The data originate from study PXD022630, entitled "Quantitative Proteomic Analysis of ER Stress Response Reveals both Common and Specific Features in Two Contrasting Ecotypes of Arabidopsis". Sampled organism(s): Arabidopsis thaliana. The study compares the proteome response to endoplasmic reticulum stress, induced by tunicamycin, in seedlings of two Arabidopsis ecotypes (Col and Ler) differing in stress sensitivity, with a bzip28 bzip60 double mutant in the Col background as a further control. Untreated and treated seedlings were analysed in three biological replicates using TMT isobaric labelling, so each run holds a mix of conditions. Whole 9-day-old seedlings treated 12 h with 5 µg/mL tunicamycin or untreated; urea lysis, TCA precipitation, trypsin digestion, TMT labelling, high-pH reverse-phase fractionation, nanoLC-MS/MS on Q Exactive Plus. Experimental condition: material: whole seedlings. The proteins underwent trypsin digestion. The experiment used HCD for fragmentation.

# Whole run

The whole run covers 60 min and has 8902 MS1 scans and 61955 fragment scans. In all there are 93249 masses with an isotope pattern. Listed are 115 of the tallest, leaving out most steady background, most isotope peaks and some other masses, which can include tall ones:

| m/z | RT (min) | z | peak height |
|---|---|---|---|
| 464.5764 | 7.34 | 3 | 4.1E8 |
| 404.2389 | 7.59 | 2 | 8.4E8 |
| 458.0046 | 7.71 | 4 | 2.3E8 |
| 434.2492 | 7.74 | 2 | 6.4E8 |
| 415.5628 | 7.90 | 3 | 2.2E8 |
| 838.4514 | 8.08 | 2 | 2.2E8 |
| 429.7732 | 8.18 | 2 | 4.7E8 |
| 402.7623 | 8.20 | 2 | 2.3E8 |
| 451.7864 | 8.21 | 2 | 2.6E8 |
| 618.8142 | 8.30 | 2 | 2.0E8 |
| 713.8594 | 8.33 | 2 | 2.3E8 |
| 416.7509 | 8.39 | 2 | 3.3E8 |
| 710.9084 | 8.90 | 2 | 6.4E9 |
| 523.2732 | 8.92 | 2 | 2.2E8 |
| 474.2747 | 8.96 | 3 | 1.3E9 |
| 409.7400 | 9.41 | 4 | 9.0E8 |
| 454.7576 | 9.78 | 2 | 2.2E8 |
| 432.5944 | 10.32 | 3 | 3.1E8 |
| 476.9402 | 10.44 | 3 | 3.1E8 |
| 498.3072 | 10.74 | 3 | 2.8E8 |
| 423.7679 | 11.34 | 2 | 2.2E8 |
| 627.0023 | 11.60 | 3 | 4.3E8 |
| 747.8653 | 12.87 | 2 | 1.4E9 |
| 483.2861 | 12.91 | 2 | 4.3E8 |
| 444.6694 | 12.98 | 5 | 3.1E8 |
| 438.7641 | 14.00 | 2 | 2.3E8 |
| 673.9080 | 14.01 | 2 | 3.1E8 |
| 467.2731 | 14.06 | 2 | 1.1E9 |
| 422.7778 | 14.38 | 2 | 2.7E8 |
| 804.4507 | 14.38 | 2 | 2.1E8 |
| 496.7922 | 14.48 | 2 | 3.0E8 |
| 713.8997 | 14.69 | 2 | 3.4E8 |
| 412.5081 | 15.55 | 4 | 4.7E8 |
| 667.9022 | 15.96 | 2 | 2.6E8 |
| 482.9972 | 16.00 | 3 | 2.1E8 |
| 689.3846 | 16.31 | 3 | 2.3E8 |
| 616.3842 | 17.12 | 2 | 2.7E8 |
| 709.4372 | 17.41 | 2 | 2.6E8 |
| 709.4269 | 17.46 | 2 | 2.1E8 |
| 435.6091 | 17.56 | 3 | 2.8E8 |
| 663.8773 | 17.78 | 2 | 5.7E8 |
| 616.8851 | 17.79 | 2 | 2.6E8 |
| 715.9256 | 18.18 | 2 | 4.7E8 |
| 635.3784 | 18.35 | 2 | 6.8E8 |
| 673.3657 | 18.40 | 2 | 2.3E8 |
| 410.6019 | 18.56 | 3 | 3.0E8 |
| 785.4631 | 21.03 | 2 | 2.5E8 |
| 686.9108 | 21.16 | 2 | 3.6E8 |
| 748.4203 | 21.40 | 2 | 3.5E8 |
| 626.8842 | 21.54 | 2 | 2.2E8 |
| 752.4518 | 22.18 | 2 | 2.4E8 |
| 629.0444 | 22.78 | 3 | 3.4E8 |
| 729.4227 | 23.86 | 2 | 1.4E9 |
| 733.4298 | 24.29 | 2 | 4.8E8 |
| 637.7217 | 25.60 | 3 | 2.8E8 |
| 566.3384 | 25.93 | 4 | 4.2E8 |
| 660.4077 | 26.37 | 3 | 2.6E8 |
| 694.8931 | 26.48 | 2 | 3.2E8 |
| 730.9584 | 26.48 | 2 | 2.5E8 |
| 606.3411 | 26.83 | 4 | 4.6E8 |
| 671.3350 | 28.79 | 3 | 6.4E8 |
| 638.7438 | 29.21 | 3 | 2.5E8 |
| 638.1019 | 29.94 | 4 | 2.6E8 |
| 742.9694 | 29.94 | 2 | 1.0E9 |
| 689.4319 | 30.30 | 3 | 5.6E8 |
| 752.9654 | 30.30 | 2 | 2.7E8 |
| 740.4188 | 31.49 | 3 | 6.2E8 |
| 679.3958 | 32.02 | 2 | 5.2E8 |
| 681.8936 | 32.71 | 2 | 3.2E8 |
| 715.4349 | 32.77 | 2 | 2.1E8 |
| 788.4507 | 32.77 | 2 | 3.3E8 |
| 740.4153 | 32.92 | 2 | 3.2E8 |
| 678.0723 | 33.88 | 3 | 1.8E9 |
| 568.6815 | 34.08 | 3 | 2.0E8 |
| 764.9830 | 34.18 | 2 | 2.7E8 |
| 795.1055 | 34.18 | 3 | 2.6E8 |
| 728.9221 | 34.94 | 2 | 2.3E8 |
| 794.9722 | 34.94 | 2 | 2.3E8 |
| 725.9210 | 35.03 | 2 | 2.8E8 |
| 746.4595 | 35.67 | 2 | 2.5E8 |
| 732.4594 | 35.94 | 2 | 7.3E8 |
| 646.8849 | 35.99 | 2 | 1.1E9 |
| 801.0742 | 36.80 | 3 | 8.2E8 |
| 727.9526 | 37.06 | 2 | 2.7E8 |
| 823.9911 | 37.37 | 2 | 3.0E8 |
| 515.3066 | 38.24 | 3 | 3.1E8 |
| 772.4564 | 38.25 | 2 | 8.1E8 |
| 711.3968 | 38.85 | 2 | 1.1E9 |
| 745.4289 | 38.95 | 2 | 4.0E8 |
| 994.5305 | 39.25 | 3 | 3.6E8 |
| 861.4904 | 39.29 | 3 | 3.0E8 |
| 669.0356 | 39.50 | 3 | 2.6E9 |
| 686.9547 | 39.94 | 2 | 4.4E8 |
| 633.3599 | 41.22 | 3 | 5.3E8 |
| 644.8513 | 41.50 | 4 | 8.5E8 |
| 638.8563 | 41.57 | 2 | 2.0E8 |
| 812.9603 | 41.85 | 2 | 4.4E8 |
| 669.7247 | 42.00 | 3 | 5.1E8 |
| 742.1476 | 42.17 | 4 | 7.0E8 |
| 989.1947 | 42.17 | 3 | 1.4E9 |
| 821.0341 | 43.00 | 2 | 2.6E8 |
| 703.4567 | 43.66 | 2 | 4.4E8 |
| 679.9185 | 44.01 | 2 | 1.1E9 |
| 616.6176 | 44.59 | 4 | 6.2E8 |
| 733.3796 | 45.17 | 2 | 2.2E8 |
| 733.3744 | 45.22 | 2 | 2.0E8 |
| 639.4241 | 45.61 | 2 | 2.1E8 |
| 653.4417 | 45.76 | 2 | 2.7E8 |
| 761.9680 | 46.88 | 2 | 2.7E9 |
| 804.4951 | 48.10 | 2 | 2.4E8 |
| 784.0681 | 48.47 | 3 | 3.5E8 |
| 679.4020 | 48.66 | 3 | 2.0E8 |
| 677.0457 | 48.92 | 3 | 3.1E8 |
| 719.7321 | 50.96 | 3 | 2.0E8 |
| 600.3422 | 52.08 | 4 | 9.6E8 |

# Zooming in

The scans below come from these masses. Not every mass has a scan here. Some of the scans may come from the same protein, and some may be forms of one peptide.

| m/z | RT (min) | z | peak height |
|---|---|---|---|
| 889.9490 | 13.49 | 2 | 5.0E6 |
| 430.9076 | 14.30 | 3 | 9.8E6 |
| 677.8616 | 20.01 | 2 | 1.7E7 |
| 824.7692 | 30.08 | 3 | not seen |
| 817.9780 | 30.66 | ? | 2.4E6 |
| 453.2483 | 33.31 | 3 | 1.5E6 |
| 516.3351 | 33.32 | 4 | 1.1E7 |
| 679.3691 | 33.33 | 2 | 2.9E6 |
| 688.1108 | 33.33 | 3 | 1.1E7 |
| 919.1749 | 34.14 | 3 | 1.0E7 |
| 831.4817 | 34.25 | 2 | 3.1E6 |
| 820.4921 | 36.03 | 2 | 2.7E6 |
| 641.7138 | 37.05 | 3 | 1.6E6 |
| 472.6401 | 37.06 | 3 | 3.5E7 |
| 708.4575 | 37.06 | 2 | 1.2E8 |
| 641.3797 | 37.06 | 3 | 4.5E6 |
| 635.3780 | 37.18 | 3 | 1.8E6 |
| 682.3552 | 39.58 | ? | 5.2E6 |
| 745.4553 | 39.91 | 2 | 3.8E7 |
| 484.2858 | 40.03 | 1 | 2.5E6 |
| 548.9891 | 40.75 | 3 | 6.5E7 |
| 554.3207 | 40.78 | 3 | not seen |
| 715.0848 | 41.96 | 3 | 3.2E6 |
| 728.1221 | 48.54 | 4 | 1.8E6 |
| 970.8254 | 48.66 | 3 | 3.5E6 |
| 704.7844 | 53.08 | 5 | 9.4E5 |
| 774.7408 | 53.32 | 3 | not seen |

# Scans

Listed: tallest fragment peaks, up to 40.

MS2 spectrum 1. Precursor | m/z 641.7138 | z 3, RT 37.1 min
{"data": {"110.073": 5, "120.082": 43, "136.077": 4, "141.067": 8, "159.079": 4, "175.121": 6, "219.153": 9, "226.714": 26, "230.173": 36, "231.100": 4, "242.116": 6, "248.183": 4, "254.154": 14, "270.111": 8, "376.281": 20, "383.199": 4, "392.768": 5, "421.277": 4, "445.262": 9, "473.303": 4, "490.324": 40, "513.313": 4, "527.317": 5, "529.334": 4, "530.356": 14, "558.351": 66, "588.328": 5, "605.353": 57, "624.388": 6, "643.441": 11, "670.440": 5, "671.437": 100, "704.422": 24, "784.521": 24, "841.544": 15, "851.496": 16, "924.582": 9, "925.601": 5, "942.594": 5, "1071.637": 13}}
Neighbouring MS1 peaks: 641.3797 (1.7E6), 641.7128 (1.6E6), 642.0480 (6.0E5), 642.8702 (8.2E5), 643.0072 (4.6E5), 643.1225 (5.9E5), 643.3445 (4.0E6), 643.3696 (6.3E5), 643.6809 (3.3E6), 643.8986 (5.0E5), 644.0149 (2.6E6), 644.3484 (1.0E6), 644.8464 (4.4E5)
Peak identities: y1 +K[TMT6plex] = 376.281, y2 +N = 490.324, y3 +D = 605.353, y4 +V = 704.422, y5 +F = 851.496, b3 +[TMT6plex]-GTG = 445.262, b4 +L = 558.351, b5 +I = 671.437, b6 +L = 784.521, b7 +G = 841.544, b8 +T = 942.594, b9 +E = 1071.637, y3-NH3 = 588.328, b8-H2O = 924.582, a4 = 530.356, a5 = 643.441, int(TG-H2O) = 141.067, int(TG) = 159.079, int(TE) = 231.100, immonium F = 120.082, whole tag = 230.173
Putative IDs:
  [TMT6plex]-GTGLILGTEFVDNK[TMT6plex] via the M+1 peak (99%)
From: Gamma-aminobutyrate transaminase POP2, mitochondrial (POP2, Q94CE5)

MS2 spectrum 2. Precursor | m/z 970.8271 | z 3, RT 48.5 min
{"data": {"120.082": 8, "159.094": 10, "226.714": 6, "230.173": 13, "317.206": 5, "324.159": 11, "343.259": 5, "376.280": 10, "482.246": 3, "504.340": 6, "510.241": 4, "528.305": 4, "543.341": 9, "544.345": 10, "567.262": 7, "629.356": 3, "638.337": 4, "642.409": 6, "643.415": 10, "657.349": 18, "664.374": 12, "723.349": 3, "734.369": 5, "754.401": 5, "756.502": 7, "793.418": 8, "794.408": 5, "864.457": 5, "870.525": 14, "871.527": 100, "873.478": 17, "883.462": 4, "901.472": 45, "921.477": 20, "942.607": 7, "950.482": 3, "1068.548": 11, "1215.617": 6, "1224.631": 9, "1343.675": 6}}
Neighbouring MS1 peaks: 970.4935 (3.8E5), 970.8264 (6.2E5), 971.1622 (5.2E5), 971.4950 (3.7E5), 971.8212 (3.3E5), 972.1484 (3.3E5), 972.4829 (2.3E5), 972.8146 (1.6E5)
Peak identities: y1 +K[TMT6plex] = 376.280, y2 +Q = 504.340, y3 +C[Carbamidomethyl] = 664.374, y4 +E = 793.418, y5 +A = 864.457, y6 +G = 921.477, y7 +F = 1068.548, y8 +F = 1215.617, y10 +GA = 1343.675, b1 +[TMT6plex]-S = 317.206, b3 +PN = 528.305, b4 +E = 657.349, b5 +P = 754.401, b6 +F = 901.472, b9 +PPE = 1224.631, b6-H2O = 883.462, a4 = 629.356, a6 = 873.478, int(PPE) = 324.159, int(PPEW) = 510.241, int(PPEWG) = 567.262, immonium F = 120.082, immonium W = 159.094, whole tag = 230.173, y4 M+1 = 794.408
Putative IDs:
  [TMT6plex]-SPNEPFPPEWGVGAFFGAEC[Carbamidomethyl]QK[TMT6plex] via the M+1 peak (99%)
From: Gamma-aminobutyrate transaminase POP2, mitochondrial (POP2, Q94CE5)

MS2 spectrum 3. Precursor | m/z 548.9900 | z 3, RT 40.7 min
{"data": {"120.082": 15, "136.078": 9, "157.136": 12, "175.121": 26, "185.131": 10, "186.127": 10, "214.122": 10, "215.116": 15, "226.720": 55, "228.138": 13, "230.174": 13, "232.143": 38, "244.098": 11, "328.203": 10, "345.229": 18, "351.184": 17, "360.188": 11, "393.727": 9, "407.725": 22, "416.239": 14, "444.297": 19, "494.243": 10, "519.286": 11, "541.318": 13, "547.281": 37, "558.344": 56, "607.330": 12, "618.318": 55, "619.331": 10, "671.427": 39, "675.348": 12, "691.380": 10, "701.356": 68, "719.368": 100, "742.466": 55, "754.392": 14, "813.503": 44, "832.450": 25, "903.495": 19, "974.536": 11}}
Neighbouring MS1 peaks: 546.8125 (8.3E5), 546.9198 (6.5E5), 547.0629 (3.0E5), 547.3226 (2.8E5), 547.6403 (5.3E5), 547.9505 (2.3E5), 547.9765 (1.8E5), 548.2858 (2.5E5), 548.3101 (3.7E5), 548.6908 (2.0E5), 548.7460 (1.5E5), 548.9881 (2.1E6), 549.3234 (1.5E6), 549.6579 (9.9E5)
Peak identities: y1 +R = 175.121, y2 +G = 232.143, y3 +L = 345.229, y4 +V = 444.297, y5 +N = 558.344, y6 +L = 671.427, y7 +A = 742.466, y8 +A = 813.503, b2 +[TMT6plex]-EG = 416.239, b3 +M = 547.281, b4 +A = 618.318, b5 +T = 719.368, b6 +L = 832.450, b7 +A = 903.495, b8 +A = 974.536, y2-NH3 = 215.116, y3-NH3 = 328.203, y5-NH3 = 541.318, b5-H2O = 701.356, a3 = 519.286, a5 = 691.380, int(LA-CO) = 157.136, int(LA) = 185.131, int(NV-CO) = 186.127, int(NV) = 214.122, int(LN) = 228.138, whole tag = 230.174, b4 M+1 = 619.331
Putative IDs:
  [TMT6plex]-EGMATLAALNVLGR (99%)
From: Glycerate dehydrogenase HPR, peroxisomal (HPR, Q9C9W5)

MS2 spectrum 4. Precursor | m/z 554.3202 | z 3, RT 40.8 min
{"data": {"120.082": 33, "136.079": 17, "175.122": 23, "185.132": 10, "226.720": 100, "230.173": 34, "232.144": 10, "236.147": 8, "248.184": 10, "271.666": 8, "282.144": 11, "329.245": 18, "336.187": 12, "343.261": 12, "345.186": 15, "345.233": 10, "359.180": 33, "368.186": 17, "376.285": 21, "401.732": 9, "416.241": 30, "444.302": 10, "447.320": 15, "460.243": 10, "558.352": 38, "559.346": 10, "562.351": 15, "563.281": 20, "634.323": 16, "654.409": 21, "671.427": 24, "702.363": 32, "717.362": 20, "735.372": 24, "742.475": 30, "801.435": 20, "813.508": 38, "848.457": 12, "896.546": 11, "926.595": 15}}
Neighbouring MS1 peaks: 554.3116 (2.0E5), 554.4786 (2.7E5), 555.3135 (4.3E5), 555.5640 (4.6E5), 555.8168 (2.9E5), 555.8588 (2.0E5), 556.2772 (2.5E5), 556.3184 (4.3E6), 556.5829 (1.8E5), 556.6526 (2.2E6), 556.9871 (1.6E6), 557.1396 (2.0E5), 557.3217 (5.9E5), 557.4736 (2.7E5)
Compared with scan 3, the neutral mass is about 15.99 Da heavier. Recurring here: that scan's y1, y2, y3, y4, y5, y6, y7 and y8. Moved by the same mass: that scan's b3 to 563.281, b4 to 634.323, b5 to 735.372, b6 to 848.457.
Peak identities: y1 +R = 175.122, y2 +G = 232.144, y3 +L = 345.233, y4 +V = 444.302, y5 +N = 558.352, y6 +L = 671.427, y7 +A = 742.475, y8 +A = 813.508, y9 +L = 926.595, b2 +[TMT6plex]-EG = 416.241, b3 +M[Oxidation] = 563.281, b4 +A = 634.323, b5 +T = 735.372, b6 +L = 848.457, y6-NH3 = 654.409, b5-H2O = 717.362, int(LA) = 185.132, whole tag = 230.173, y5 M+1 = 559.346
Putative IDs:
  [TMT6plex]-EGM[Oxidation]ATLAALNVLGR (99%)
From: Glycerate dehydrogenase HPR, peroxisomal (HPR, Q9C9W5)

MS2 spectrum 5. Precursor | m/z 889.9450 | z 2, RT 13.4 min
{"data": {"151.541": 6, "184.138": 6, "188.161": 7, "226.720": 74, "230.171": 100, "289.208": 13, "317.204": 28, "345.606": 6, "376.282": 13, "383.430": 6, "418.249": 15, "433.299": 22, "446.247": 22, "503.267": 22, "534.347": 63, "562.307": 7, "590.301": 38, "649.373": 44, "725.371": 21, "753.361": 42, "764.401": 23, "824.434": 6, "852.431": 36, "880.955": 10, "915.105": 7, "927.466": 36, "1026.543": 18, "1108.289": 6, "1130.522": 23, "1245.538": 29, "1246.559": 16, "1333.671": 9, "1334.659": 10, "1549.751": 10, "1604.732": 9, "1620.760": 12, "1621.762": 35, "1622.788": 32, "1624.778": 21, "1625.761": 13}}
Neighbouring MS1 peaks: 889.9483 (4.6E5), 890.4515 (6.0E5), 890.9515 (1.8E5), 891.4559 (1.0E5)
Peak identities: y1 +K[TMT6plex] = 376.282, y2 +G = 433.299, y3 +T = 534.347, y4 +D = 649.373, y5 +D = 764.401, y6 +Y = 927.466, y7 +V = 1026.543, y10 +GSY = 1333.671, b1 +[TMT6plex]-S = 317.204, b2 +E = 446.247, b3 +G = 503.267, b4 +S = 590.301, b5 +Y = 753.361, b6 +V = 852.431, b8 +YD = 1130.522, b9 +D = 1245.538, a1 = 289.208, a2 = 418.249, a4 = 562.307, a5 = 725.371, a6 = 824.434, p-H2O^2 = 880.955, whole tag = 230.171, b9 M+1 = 1246.559, y10 M+1 = 1334.659
Putative IDs:
  [TMT6plex]-SEGSYVYDDTGK[TMT6plex] (90%)
From: Gamma-aminobutyrate transaminase POP2, mitochondrial (POP2, Q94CE5)

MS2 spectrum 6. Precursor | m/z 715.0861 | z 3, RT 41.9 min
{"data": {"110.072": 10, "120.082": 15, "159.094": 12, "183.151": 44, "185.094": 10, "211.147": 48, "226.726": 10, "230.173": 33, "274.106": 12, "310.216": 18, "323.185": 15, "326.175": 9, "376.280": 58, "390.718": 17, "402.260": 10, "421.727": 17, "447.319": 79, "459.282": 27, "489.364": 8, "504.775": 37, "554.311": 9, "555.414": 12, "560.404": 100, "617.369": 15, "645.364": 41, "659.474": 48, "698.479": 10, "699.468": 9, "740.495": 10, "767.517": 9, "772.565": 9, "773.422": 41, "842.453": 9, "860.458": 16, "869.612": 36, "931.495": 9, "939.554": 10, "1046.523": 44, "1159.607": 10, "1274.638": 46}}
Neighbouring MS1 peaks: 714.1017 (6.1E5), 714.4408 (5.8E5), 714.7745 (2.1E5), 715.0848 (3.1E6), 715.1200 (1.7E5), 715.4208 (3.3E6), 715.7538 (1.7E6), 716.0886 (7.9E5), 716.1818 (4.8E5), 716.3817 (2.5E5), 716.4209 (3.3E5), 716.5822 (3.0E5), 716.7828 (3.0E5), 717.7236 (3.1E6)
Peak identities: y1 +K[TMT6plex] = 376.280, y2 +A = 447.319, y3 +I = 560.404, y4 +V = 659.474, y5 +L = 772.565, y6 +P = 869.612, b2 +[TMT6plex]-TA = 402.260, b3 +G = 459.282, b4 +W = 645.364, b5 +Q = 773.422, b6 +S = 860.458, b7 +A = 931.495, b8 +D = 1046.523, b9 +L = 1159.607, b10 +D = 1274.638, b6-H2O = 842.453, a4 = 617.369, int(PL-CO) = 183.151, int(PL) = 211.147, int(SAD) = 274.106, int(PLV) = 310.216, int(LDP) = 326.175, immonium W = 159.094, whole tag = 230.173
Putative IDs:
  [TMT6plex]-TAGWQSADLDPLVIAK[TMT6plex] (99%)
From: Gamma-aminobutyrate transaminase POP2, mitochondrial (POP2, Q94CE5)

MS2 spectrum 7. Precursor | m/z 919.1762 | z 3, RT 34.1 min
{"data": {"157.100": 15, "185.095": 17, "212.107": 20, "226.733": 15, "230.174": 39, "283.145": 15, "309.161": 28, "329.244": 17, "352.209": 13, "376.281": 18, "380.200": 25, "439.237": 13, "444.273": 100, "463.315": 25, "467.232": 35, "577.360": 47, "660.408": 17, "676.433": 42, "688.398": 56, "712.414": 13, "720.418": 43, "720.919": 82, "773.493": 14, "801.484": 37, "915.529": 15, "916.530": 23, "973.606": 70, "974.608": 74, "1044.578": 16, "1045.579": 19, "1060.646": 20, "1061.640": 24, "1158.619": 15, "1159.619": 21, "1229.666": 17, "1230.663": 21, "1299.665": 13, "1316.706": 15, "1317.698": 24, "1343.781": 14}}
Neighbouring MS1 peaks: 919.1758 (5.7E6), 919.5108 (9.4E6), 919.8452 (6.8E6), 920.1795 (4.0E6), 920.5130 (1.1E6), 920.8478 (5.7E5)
Peak identities: y1 +K[TMT6plex] = 376.281, y2 +S = 463.315, y3 +N = 577.360, y4 +V = 676.433, y7 +PSI = 973.606, y8 +S = 1060.646, y12^2 = 720.418, b1 +[TMT6plex]-V = 329.244, b2 +D = 444.273, b4 +PF = 688.398, b5 +L = 801.484, b6 +N = 915.529, b7 +E = 1044.578, b8 +N = 1158.619, b9 +A = 1229.666, b10-NH3 = 1299.665, a4 = 660.408, a5 = 773.493, int(SP-CO) = 157.100, int(SP) = 185.095, int(PN) = 212.107, int(PNA) = 283.145, int(PPN) = 309.161, int(PPNA) = 380.200, int(PPNAS) = 467.232, whole tag = 230.174, y7 M+1 = 974.608, b7 M+1 = 1045.579, y8 M+1 = 1061.640, b8 M+1 = 1159.619, b9 M+1 = 1230.663
Putative IDs:
  [TMT6plex]-VDPFLNENASPPNASPSIVNSK[TMT6plex] (99%)
From: Glycerate dehydrogenase HPR, peroxisomal (HPR, Q9C9W5)

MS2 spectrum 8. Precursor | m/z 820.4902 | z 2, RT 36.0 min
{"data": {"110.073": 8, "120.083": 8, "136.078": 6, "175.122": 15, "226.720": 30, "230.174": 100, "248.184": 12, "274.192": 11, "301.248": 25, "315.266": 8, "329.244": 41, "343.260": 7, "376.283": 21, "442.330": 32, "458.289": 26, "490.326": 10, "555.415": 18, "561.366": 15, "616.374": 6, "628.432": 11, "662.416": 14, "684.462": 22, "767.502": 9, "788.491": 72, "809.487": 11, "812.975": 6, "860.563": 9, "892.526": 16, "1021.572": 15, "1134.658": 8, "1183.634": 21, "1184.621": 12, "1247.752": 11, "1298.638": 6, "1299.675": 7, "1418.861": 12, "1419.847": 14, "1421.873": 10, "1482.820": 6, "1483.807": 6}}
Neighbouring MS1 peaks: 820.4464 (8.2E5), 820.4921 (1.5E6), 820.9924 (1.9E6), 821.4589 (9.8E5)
Peak identities: y1 +K[TMT6plex] = 376.283, y2 +N = 490.326, y3 +A = 561.366, y4 +T = 662.416, y5 +F = 809.487, b1 +[TMT6plex]-V = 329.244, b2 +L = 442.330, b3 +L = 555.415, b4 +E = 684.462, y6-CH4SO = 892.526, y7-CH4SO = 1021.572, y8-CH4SO = 1134.658, y9-CH4SO = 1247.752, b5-CH4SO = 767.502, a1 = 301.248, p-CH4SO^2 = 788.491, immonium F = 120.083, whole tag = 230.174
Putative IDs:
  [TMT6plex]-VLLEM[Oxidation]FTANK[TMT6plex] (99%)
From: Gamma-aminobutyrate transaminase POP2, mitochondrial (POP2, Q94CE5)

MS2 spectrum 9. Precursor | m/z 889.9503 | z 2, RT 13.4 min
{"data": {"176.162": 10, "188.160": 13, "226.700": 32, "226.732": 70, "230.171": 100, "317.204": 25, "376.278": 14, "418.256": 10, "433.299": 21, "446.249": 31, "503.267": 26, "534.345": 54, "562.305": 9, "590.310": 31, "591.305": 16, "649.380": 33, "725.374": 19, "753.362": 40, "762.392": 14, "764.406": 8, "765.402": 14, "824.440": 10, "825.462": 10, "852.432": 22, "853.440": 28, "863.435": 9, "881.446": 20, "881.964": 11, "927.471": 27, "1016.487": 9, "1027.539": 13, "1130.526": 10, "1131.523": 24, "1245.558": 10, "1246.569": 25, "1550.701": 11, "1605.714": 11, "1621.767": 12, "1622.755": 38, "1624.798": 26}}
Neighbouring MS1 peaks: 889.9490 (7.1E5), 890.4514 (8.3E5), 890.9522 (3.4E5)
The same precursor as scan 5 and at about the same time. Recurring here: scan 5's b8, b9, y1, y2, y3, y4, y5 and y6.
Peak identities: y1 +K[TMT6plex] = 376.278, y2 +G = 433.299, y3 +T = 534.345, y4 +D = 649.380, y5 +D = 764.406, y6 +Y = 927.471, b1 +[TMT6plex]-S = 317.204, b2 +E = 446.249, b3 +G = 503.267, b4 +S = 590.310, b5 +Y = 753.362, b6 +V = 852.432, b8 +YD = 1130.526, b9 +D = 1245.558, a2 = 418.256, a4 = 562.305, a5 = 725.374, a6 = 824.440, p-NH3^2 = 881.446, whole tag = 230.171, b4 M+1 = 591.305
Putative IDs:
  [TMT6plex]-SEGSYVYDDTGK[TMT6plex] (99%)
From: Gamma-aminobutyrate transaminase POP2, mitochondrial (POP2, Q94CE5)

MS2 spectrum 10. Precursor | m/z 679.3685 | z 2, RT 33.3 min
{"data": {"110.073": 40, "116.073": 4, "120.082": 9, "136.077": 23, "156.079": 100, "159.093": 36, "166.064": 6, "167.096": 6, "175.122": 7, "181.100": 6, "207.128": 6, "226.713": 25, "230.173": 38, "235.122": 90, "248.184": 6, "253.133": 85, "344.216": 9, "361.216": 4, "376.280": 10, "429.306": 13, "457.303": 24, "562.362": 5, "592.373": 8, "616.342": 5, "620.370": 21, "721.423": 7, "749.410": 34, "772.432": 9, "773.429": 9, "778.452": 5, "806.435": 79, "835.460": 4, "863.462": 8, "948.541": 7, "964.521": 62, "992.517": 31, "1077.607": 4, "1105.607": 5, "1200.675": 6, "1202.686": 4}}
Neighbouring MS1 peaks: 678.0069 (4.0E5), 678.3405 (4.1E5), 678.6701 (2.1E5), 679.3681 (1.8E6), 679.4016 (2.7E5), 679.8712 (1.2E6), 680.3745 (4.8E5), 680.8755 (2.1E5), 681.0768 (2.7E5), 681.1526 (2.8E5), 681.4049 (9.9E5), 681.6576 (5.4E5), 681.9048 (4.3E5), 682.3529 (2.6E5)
Peak identities: y1 +H = 156.079, y2 +P = 253.133, b2 +[TMT6plex]-GG = 344.216, b3 +L = 457.303, b4 +Y = 620.370, b5 +E = 749.410, b6 +G = 806.435, b7 +W = 992.517, b8 +L = 1105.607, y2-H2O = 235.122, a3 = 429.306, a4 = 592.373, a5 = 721.423, a7 = 964.521, a8 = 1077.607, immonium H = 110.073, immonium Y = 136.077, immonium W = 159.093, whole tag = 230.173
Putative IDs:
  [TMT6plex]-GGLYEGWLPH (99%)
From: Glycerate dehydrogenase HPR, peroxisomal (HPR, Q9C9W5)

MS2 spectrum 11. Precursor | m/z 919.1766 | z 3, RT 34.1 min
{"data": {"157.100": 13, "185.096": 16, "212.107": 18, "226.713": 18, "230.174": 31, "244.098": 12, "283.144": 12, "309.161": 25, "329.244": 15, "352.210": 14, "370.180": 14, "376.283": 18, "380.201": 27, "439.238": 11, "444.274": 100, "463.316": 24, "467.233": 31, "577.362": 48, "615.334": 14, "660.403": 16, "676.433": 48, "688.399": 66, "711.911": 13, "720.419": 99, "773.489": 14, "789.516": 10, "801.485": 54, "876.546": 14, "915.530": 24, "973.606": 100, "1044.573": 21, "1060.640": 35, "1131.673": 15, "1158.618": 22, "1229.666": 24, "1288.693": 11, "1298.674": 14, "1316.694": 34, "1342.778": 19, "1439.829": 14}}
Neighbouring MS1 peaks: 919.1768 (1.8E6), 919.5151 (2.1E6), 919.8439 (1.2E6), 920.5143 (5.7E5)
The same precursor as scan 7 and at about the same time. Recurring here: that scan's b9, y1, y2, y3, y4, y7, y8 and y12^2.
Peak identities: y1 +K[TMT6plex] = 376.283, y2 +S = 463.316, y3 +N = 577.362, y4 +V = 676.433, y5 +I = 789.516, y6 +S = 876.546, y7 +P = 973.606, y8 +S = 1060.640, y9 +A = 1131.673, y11 +PN = 1342.778, y12 +P = 1439.829, y12^2 = 720.419, b1 +[TMT6plex]-V = 329.244, b2 +D = 444.274, b4 +PF = 688.399, b5 +L = 801.485, b6 +N = 915.530, b7 +E = 1044.573, b8 +N = 1158.618, b9 +A = 1229.666, b10 +S = 1316.694, y12-NH3^2 = 711.911, b10-H2O = 1298.674, a4 = 660.403, a5 = 773.489, a10 = 1288.693, int(SP-CO) = 157.100, int(SP) = 185.096, int(PN) = 212.107, int(NE) = 244.098, int(PNA) = 283.144, int(PPN) = 309.161, int(NASP) = 370.180, int(PPNA) = 380.201, int(PPNAS) = 467.233, whole tag = 230.174
Putative IDs:
  [TMT6plex]-VDPFLNENASPPNASPSIVNSK[TMT6plex] (99%)
From: Glycerate dehydrogenase HPR, peroxisomal (HPR, Q9C9W5)

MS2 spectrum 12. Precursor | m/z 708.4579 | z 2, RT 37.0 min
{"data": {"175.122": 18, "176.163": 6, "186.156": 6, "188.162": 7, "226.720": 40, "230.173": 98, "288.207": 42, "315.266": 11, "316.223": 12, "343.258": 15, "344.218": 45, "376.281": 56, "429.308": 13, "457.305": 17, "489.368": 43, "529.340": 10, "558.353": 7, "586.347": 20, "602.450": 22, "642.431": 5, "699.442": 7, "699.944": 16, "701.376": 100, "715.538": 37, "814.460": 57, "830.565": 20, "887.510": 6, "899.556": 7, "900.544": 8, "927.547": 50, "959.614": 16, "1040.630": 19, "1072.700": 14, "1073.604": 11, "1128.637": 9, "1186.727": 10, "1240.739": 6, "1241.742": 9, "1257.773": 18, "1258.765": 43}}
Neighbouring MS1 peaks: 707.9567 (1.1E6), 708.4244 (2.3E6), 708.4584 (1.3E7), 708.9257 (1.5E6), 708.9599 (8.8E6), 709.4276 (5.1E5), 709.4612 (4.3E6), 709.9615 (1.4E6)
Peak identities: y1 +K[TMT6plex] = 376.281, y2 +I = 489.368, y3 +I = 602.450, y4 +L = 715.538, y5 +D = 830.565, y6 +E = 959.614, y7 +L = 1072.700, b1 +[TMT6plex]-N = 344.218, b2 +L = 457.305, b3 +E = 586.347, b4 +D = 701.376, b5 +L = 814.460, b6 +I = 927.547, b7 +I = 1040.630, a1 = 316.223, a2 = 429.308, a3 = 558.353, a6 = 899.556, p-NH3^2 = 699.944, whole tag = 230.173
Putative IDs:
  [TMT6plex]-NLEDLIIK[TMT6plex] (99%)
From: Gamma-aminobutyrate transaminase POP2, mitochondrial (POP2, Q94CE5)

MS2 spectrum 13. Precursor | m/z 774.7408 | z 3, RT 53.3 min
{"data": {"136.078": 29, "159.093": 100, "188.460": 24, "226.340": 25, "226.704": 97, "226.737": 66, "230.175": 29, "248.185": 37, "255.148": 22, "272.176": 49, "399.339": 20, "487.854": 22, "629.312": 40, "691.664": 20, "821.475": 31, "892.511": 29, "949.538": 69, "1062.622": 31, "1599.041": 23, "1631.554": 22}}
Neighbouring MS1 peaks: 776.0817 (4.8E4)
Peak identities: y2 +PR = 272.176, y6 = 629.312, b5 = 821.475, b6 +A = 892.511, b7 +G = 949.538, b8 +L = 1062.622, y2-NH3 = 255.148, immonium Y = 136.078, immonium W = 159.093, whole tag = 230.175
Putative IDs:
  [TMT6plex]-YLDSLAGLWC[Carbamidomethyl]TALGGNEPR (90%)
From: Gamma-aminobutyrate transaminase POP2, mitochondrial (POP2, Q94CE5)

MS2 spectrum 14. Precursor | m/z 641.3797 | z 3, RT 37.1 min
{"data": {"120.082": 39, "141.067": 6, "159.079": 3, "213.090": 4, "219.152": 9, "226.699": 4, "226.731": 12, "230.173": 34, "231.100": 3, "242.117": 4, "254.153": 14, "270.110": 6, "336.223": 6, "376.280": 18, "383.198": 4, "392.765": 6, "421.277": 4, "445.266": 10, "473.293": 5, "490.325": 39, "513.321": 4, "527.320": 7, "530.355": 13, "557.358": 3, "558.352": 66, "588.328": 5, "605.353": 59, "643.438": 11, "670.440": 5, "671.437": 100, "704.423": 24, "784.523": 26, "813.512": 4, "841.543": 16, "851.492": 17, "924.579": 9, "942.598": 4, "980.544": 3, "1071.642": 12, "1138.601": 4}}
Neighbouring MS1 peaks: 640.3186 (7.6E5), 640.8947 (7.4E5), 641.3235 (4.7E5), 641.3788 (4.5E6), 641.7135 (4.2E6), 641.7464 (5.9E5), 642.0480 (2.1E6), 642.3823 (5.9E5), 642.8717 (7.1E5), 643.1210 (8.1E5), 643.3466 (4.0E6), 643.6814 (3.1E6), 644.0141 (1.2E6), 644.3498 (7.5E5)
Peak identities: y1 +K[TMT6plex] = 376.280, y2 +N = 490.325, y3 +D = 605.353, y4 +V = 704.423, y5 +F = 851.492, y6 +E = 980.544, y8 +GT = 1138.601, b3 +[TMT6plex]-GTG = 445.266, b4 +L = 558.352, b5 +I = 671.437, b6 +L = 784.523, b7 +G = 841.543, b8 +T = 942.598, b9 +E = 1071.642, y2-NH3 = 473.293, y3-NH3 = 588.328, b8-H2O = 924.579, a4 = 530.355, a5 = 643.438, int(TG-H2O) = 141.067, int(TG) = 159.079, int(TE-H2O) = 213.090, int(TE) = 231.100, immonium F = 120.082, whole tag = 230.173
Putative IDs:
  [TMT6plex]-GTGLILGTEFVDNK[TMT6plex] (99%)
From: Gamma-aminobutyrate transaminase POP2, mitochondrial (POP2, Q94CE5)

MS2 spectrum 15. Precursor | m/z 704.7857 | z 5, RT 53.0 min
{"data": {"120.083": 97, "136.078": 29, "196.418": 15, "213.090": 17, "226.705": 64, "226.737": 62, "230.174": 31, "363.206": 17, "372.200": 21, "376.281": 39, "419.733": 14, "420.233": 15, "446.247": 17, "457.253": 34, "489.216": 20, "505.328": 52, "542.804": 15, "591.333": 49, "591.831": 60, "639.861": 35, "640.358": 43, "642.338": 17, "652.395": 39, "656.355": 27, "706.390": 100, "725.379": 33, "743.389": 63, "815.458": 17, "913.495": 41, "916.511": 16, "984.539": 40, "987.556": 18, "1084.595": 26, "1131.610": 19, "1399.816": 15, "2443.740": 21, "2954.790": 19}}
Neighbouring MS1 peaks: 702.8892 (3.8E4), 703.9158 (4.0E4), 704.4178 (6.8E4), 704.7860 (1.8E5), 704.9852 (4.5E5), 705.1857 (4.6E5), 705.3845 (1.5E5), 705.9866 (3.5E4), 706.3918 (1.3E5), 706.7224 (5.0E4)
Peak identities: y1 +K[TMT6plex] = 376.281, y2 +E = 505.328, y3 +F = 652.395, y4 +Y = 815.458, y5 +T = 916.511, y6 +A = 987.556, y7 +P = 1084.595, y7^2 = 542.804, y8^2 +P = 591.333, y9^2 +P = 639.861, b4 = 642.338, b5 +T = 743.389, b7 +IG = 913.495, b8 +A = 984.539, b9 +F = 1131.610, b5-H2O = 725.379, int(PPPA) = 363.206, immonium F = 120.083, immonium Y = 136.078, whole tag = 230.174, y8^2 M+1 = 591.831, y9^2 M+1 = 640.358
Putative IDs:
  [TMT6plex]-EGPETIGAFIAEPVM[Oxidation]GAGGVIPPPATYFEK[TMT6plex] (90%)
From: Gamma-aminobutyrate transaminase POP2, mitochondrial (POP2, Q94CE5)

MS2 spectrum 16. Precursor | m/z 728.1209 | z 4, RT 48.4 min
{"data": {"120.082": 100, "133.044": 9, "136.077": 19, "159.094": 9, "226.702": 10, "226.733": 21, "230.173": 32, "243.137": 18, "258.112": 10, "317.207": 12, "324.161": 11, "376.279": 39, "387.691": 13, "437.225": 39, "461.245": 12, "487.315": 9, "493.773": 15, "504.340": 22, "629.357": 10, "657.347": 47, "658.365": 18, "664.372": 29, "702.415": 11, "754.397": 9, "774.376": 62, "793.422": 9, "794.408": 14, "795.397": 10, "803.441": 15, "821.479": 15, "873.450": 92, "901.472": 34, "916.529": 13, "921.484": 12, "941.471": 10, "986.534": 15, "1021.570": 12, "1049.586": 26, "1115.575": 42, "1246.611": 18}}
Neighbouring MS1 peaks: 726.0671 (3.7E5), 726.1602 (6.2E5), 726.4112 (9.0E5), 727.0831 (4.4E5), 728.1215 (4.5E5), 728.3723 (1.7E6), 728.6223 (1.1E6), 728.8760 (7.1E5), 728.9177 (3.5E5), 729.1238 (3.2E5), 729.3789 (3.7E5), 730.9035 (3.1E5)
Peak identities: y1 +K[TMT6plex] = 376.279, y2 +Q = 504.340, y3 +C[Carbamidomethyl] = 664.372, y4 +E = 793.422, y6 +GA = 921.484, y6^2 = 461.245, b1 +[TMT6plex]-S = 317.207, b4 +PNE = 657.347, b5 +P = 754.397, b6 +F = 901.472, y2-NH3 = 487.315, a4 = 629.357, int(GAE) = 258.112, int(PPE) = 324.161, immonium F = 120.082, immonium C(cam) = 133.044, immonium W = 159.094, whole tag = 230.173
Putative IDs:
  [TMT6plex]-SPNEPFPPEWGVGAFFGAEC[Carbamidomethyl]QK[TMT6plex] (90%)
From: Gamma-aminobutyrate transaminase POP2, mitochondrial (POP2, Q94CE5)

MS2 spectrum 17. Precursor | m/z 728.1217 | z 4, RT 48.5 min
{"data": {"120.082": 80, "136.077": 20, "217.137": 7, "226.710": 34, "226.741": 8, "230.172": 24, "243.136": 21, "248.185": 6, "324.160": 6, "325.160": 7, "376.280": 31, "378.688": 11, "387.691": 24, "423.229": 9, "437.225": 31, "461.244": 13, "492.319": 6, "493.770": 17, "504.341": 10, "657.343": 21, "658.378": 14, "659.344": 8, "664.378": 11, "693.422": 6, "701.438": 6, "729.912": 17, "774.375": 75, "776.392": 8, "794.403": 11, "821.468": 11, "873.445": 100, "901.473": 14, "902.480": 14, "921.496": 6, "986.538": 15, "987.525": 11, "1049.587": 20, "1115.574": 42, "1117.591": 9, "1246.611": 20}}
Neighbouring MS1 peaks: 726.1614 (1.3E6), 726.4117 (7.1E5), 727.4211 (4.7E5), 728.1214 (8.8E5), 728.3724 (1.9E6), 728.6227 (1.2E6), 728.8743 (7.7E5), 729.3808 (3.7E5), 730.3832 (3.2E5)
The same precursor as scan 16 and at about the same time. Recurring here: that scan's b4, b6, y1, y2, y3 and y6^2.
Peak identities: y1 +K[TMT6plex] = 376.280, y2 +Q = 504.341, y3 +C[Carbamidomethyl] = 664.378, y6^2 +GAE = 461.244, b4 = 657.343, b6 +PF = 901.473, y4-NH3 = 776.392, int(PPE) = 324.160, immonium F = 120.082, whole tag = 230.172, b6 M+1 = 902.480
Putative IDs:
  [TMT6plex]-SPNEPFPPEWGVGAFFGAEC[Carbamidomethyl]QK[TMT6plex] (90%)
From: Gamma-aminobutyrate transaminase POP2, mitochondrial (POP2, Q94CE5)

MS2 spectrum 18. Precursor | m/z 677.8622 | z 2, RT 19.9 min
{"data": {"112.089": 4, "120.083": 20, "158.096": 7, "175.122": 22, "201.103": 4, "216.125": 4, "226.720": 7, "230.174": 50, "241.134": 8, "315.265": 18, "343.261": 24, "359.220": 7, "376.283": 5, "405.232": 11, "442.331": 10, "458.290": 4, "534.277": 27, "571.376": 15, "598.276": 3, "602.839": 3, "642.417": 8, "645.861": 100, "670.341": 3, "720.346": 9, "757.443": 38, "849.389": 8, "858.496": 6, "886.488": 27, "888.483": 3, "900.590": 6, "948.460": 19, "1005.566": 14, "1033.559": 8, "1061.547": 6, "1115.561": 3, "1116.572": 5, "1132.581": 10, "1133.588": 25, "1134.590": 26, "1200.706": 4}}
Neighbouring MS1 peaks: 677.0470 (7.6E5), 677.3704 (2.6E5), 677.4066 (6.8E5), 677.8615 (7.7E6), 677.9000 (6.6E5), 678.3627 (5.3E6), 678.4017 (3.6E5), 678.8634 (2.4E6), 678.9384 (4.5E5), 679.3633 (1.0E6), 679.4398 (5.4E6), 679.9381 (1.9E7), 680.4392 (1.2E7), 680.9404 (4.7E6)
Peak identities: y1 +R = 175.122, y4 +EFM[Oxidation] = 598.276, b1 +[TMT6plex]-I = 343.261, b2 +V = 442.331, b3 +E = 571.376, b4 +A = 642.417, b5 +D = 757.443, b6 +E = 886.488, b7 +F = 1033.559, y1-NH3 = 158.096, y3-CH4SO = 405.232, y4-CH4SO = 534.277, y6-CH4SO = 720.346, y7-CH4SO = 849.389, y8-CH4SO = 948.460, a1 = 315.265, a6 = 858.496, a7 = 1005.566, p-CH4SO^2 = 645.861, immonium R-NH3 = 112.089, immonium F = 120.083, whole tag = 230.174
Putative IDs:
  [TMT6plex]-IVEADEFM[Oxidation]R (99%)
From: Glycerate dehydrogenase HPR, peroxisomal (HPR, Q9C9W5)

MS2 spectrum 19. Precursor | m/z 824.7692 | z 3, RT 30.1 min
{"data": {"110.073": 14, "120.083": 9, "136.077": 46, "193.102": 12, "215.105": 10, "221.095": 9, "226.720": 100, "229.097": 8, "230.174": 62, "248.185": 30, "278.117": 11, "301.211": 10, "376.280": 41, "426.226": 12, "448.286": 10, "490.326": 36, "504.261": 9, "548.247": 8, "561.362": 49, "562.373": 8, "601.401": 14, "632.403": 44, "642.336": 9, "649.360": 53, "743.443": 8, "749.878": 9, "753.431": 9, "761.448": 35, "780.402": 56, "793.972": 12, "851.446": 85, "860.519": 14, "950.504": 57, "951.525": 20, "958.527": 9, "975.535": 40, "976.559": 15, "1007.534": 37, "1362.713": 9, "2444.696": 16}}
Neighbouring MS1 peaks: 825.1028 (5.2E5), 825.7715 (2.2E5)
Peak identities: y1 +K[TMT6plex] = 376.280, y2 +N = 490.326, y3 +A = 561.362, y4 +A = 632.403, y5 +E = 761.448, y6 +V = 860.519, y7 +D = 975.535, b1 +[TMT6plex]-A = 301.211, b2 +F = 448.286, b4 +SN = 649.360, b5 +M = 780.402, b6 +A = 851.446, b7 +V = 950.504, b8 +G = 1007.534, y5-H2O = 743.443, y7-NH3 = 958.527, int(GY-CO) = 193.102, int(VD) = 215.105, int(GY) = 221.095, int(NN) = 229.097, int(YN) = 278.117, immonium F = 120.083, immonium Y = 136.077, whole tag = 230.174, y3 M+1 = 562.373
Putative IDs:
  [TMT6plex]-AFSNMAVGYNNVDVEAANK[TMT6plex] (99%)
From: Glycerate dehydrogenase HPR, peroxisomal (HPR, Q9C9W5)

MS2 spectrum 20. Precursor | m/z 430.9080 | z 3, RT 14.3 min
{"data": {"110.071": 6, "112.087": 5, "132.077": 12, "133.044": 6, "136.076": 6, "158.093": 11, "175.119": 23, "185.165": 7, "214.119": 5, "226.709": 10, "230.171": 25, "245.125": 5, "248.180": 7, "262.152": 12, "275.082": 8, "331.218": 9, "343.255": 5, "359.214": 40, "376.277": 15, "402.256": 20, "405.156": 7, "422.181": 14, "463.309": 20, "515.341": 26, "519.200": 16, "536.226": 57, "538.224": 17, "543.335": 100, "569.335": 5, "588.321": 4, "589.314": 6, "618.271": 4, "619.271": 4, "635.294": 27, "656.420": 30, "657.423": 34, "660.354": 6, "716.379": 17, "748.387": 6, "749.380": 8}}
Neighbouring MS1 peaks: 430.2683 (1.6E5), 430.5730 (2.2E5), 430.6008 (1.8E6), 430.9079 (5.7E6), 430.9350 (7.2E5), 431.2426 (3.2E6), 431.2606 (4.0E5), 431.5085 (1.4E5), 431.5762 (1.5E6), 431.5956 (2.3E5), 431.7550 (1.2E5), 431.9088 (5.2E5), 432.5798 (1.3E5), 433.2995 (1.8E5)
Peak identities: y1 +R = 175.119, y2 +S = 262.152, y3 +C[Carbamidomethyl] = 422.181, y4 +N = 536.226, y5 +V = 635.294, b1 +[TMT6plex]-E = 359.214, b3 +AI = 543.335, b4 +L = 656.420, y1-NH3 = 158.093, y2-NH3 = 245.125, y3-NH3 = 405.156, y4-NH3 = 519.200, y5-NH3 = 618.271, a1 = 331.218, a2 = 402.256, a3 = 515.341, int(VN) = 214.119, int(NC[Carbamidomethyl]) = 275.082, immonium R-NH3 = 112.087, immonium C(cam) = 133.044, whole tag = 230.171
Putative IDs:
  [TMT6plex]-EAILVNC[Carbamidomethyl]SR (99%)
From: Glycerate dehydrogenase HPR, peroxisomal (HPR, Q9C9W5)

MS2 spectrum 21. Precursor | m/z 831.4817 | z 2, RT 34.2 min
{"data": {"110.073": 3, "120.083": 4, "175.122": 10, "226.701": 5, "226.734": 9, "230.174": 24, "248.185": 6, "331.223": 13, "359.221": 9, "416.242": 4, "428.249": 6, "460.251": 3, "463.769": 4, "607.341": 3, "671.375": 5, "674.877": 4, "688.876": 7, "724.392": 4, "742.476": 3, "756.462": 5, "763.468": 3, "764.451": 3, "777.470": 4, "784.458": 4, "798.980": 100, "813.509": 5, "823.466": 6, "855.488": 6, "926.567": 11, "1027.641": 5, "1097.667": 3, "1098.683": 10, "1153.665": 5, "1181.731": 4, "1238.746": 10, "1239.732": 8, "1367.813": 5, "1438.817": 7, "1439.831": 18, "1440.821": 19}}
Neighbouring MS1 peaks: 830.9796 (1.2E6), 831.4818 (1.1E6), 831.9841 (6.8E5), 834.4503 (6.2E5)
Peak identities: y1 +R = 175.122, y7 = 742.476, y8 +A = 813.509, y10 +TL = 1027.641, y11 +A = 1098.683, b1 +[TMT6plex]-E = 359.221, b2 +G = 416.242, y12-CH4SO = 1181.731, y13-CH4SO = 1238.746, b5-CH4SO = 671.375, b6-CH4SO = 784.458, b7-CH4SO = 855.488, b10-CH4SO = 1153.665, a1 = 331.223, p-CH4SO^2 = 798.980, whole tag = 230.174, y13-CH4SO M+1 = 1239.732
Putative IDs:
  [TMT6plex]-EGM[Oxidation]ATLAALNVLGR via the M+1 peak (99%)
From: Glycerate dehydrogenase HPR, peroxisomal (HPR, Q9C9W5)

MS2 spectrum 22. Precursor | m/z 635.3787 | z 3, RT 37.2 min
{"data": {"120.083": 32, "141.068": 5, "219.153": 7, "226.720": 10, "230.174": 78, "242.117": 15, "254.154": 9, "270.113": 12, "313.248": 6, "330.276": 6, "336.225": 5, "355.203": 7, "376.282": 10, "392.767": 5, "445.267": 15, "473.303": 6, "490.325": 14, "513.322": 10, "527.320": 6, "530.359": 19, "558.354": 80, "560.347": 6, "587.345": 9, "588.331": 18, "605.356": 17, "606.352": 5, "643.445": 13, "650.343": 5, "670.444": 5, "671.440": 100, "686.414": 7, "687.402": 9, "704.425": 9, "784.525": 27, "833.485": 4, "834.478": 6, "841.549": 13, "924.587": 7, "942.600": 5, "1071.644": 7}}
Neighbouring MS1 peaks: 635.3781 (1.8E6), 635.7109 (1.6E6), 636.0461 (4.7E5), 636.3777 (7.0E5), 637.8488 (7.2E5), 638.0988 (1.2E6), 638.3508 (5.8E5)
Peak identities: -
Putative IDs: unidentified

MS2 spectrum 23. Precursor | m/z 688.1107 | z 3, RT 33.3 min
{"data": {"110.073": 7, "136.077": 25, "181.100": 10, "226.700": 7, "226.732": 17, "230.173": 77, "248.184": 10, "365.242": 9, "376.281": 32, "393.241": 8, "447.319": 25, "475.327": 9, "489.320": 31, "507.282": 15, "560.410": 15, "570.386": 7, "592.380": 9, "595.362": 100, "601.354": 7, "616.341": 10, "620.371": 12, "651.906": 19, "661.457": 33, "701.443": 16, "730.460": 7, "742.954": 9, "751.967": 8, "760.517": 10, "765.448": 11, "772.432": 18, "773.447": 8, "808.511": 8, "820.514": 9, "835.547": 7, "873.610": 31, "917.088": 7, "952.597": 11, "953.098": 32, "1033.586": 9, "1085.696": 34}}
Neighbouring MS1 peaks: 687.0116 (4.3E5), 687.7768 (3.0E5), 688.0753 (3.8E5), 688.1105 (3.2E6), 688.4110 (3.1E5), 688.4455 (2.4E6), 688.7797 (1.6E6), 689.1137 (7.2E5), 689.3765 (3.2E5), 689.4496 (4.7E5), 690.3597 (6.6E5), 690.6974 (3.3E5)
Peak identities: y1 +K[TMT6plex] = 376.281, y2 +A = 447.319, y3 +L = 560.410, y4 +T = 661.457, y5 +V = 760.517, y6 +L = 873.610, y8 +PD = 1085.696, y11^2 +NIK[TMT6plex] = 835.547, b1 +[TMT6plex]-Y = 393.241, b2 +N = 507.282, b3 +I = 620.371, b4^2 +K[TMT6plex] = 489.320, b6^2 +PD = 595.362, b7^2 +L = 651.906, b8^2 +V = 701.443, b9^2 +T = 751.967, b10^2 +L = 808.511, b9-H2O^2 = 742.954, a1 = 365.242, a3 = 592.380, immonium Y = 136.077, whole tag = 230.173
Putative IDs:
  [TMT6plex]-YNIK[TMT6plex]PDLVTLAK[TMT6plex] (99%)
From: Gamma-aminobutyrate transaminase POP2, mitochondrial (POP2, Q94CE5)

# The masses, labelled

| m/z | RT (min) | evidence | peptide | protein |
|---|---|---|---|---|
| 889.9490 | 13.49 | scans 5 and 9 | [TMT6plex]-SEGSYVYDDTGK[TMT6plex] | POP2 |
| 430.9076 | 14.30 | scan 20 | [TMT6plex]-EAILVNC[Carbamidomethyl]SR | HPR |
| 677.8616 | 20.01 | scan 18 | [TMT6plex]-IVEADEFM[Oxidation]R | HPR |
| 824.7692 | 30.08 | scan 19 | [TMT6plex]-AFSNMAVGYNNVDVEAANK[TMT6plex] | HPR |
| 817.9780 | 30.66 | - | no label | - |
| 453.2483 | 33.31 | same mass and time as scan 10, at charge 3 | [TMT6plex]-GGLYEGWLPH | HPR |
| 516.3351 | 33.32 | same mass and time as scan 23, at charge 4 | [TMT6plex]-YNIK[TMT6plex]PDLVTLAK[TMT6plex] | POP2 |
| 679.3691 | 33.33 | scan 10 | [TMT6plex]-GGLYEGWLPH | HPR |
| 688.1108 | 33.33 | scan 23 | [TMT6plex]-YNIK[TMT6plex]PDLVTLAK[TMT6plex] | POP2 |
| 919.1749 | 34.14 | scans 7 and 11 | [TMT6plex]-VDPFLNENASPPNASPSIVNSK[TMT6plex] | HPR |
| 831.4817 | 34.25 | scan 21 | [TMT6plex]-EGM[Oxidation]ATLAALNVLGR via the M+1 peak | HPR |
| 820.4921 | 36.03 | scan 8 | [TMT6plex]-VLLEM[Oxidation]FTANK[TMT6plex] | POP2 |
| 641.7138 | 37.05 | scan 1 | [TMT6plex]-GTGLILGTEFVDNK[TMT6plex] via the M+1 peak | POP2 |
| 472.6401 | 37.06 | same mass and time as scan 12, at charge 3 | [TMT6plex]-NLEDLIIK[TMT6plex] | POP2 |
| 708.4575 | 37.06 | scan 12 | [TMT6plex]-NLEDLIIK[TMT6plex] | POP2 |
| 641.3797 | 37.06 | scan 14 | [TMT6plex]-GTGLILGTEFVDNK[TMT6plex] | POP2 |
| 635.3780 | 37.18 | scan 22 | no label | - |
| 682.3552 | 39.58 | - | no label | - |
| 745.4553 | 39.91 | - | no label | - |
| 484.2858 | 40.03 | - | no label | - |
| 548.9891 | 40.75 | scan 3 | [TMT6plex]-EGMATLAALNVLGR | HPR |
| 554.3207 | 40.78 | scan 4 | [TMT6plex]-EGM[Oxidation]ATLAALNVLGR | HPR |
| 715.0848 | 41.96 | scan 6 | [TMT6plex]-TAGWQSADLDPLVIAK[TMT6plex] | POP2 |
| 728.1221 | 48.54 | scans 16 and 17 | [TMT6plex]-SPNEPFPPEWGVGAFFGAEC[Carbamidomethyl]QK[TMT6plex] | POP2 |
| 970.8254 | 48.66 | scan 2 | [TMT6plex]-SPNEPFPPEWGVGAFFGAEC[Carbamidomethyl]QK[TMT6plex] via the M+1 peak | POP2 |
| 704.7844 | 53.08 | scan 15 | [TMT6plex]-EGPETIGAFIAEPVM[Oxidation]GAGGVIPPPATYFEK[TMT6plex] | POP2 |
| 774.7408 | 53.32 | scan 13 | [TMT6plex]-YLDSLAGLWC[Carbamidomethyl]TALGGNEPR | POP2 |

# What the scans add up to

- Scans 1, 2, 5, 6, 8, 9, 12, 13, 14, 15, 16, 17 and 23: 9 peptides of Gamma-aminobutyrate transaminase POP2, mitochondrial (POP2, Q94CE5). These scans cover residues 60-87, 89-107, 139-148, 246-283, 316-327 and 417-452 of its 504 residues.
- Scans 3, 4, 7, 10, 11, 18, 19, 20 and 21: 6 peptides of Glycerate dehydrogenase HPR, peroxisomal (HPR, Q9C9W5). These scans cover residues 89-107, 138-156, 265-273, 330-343 and 356-377 of its 386 residues.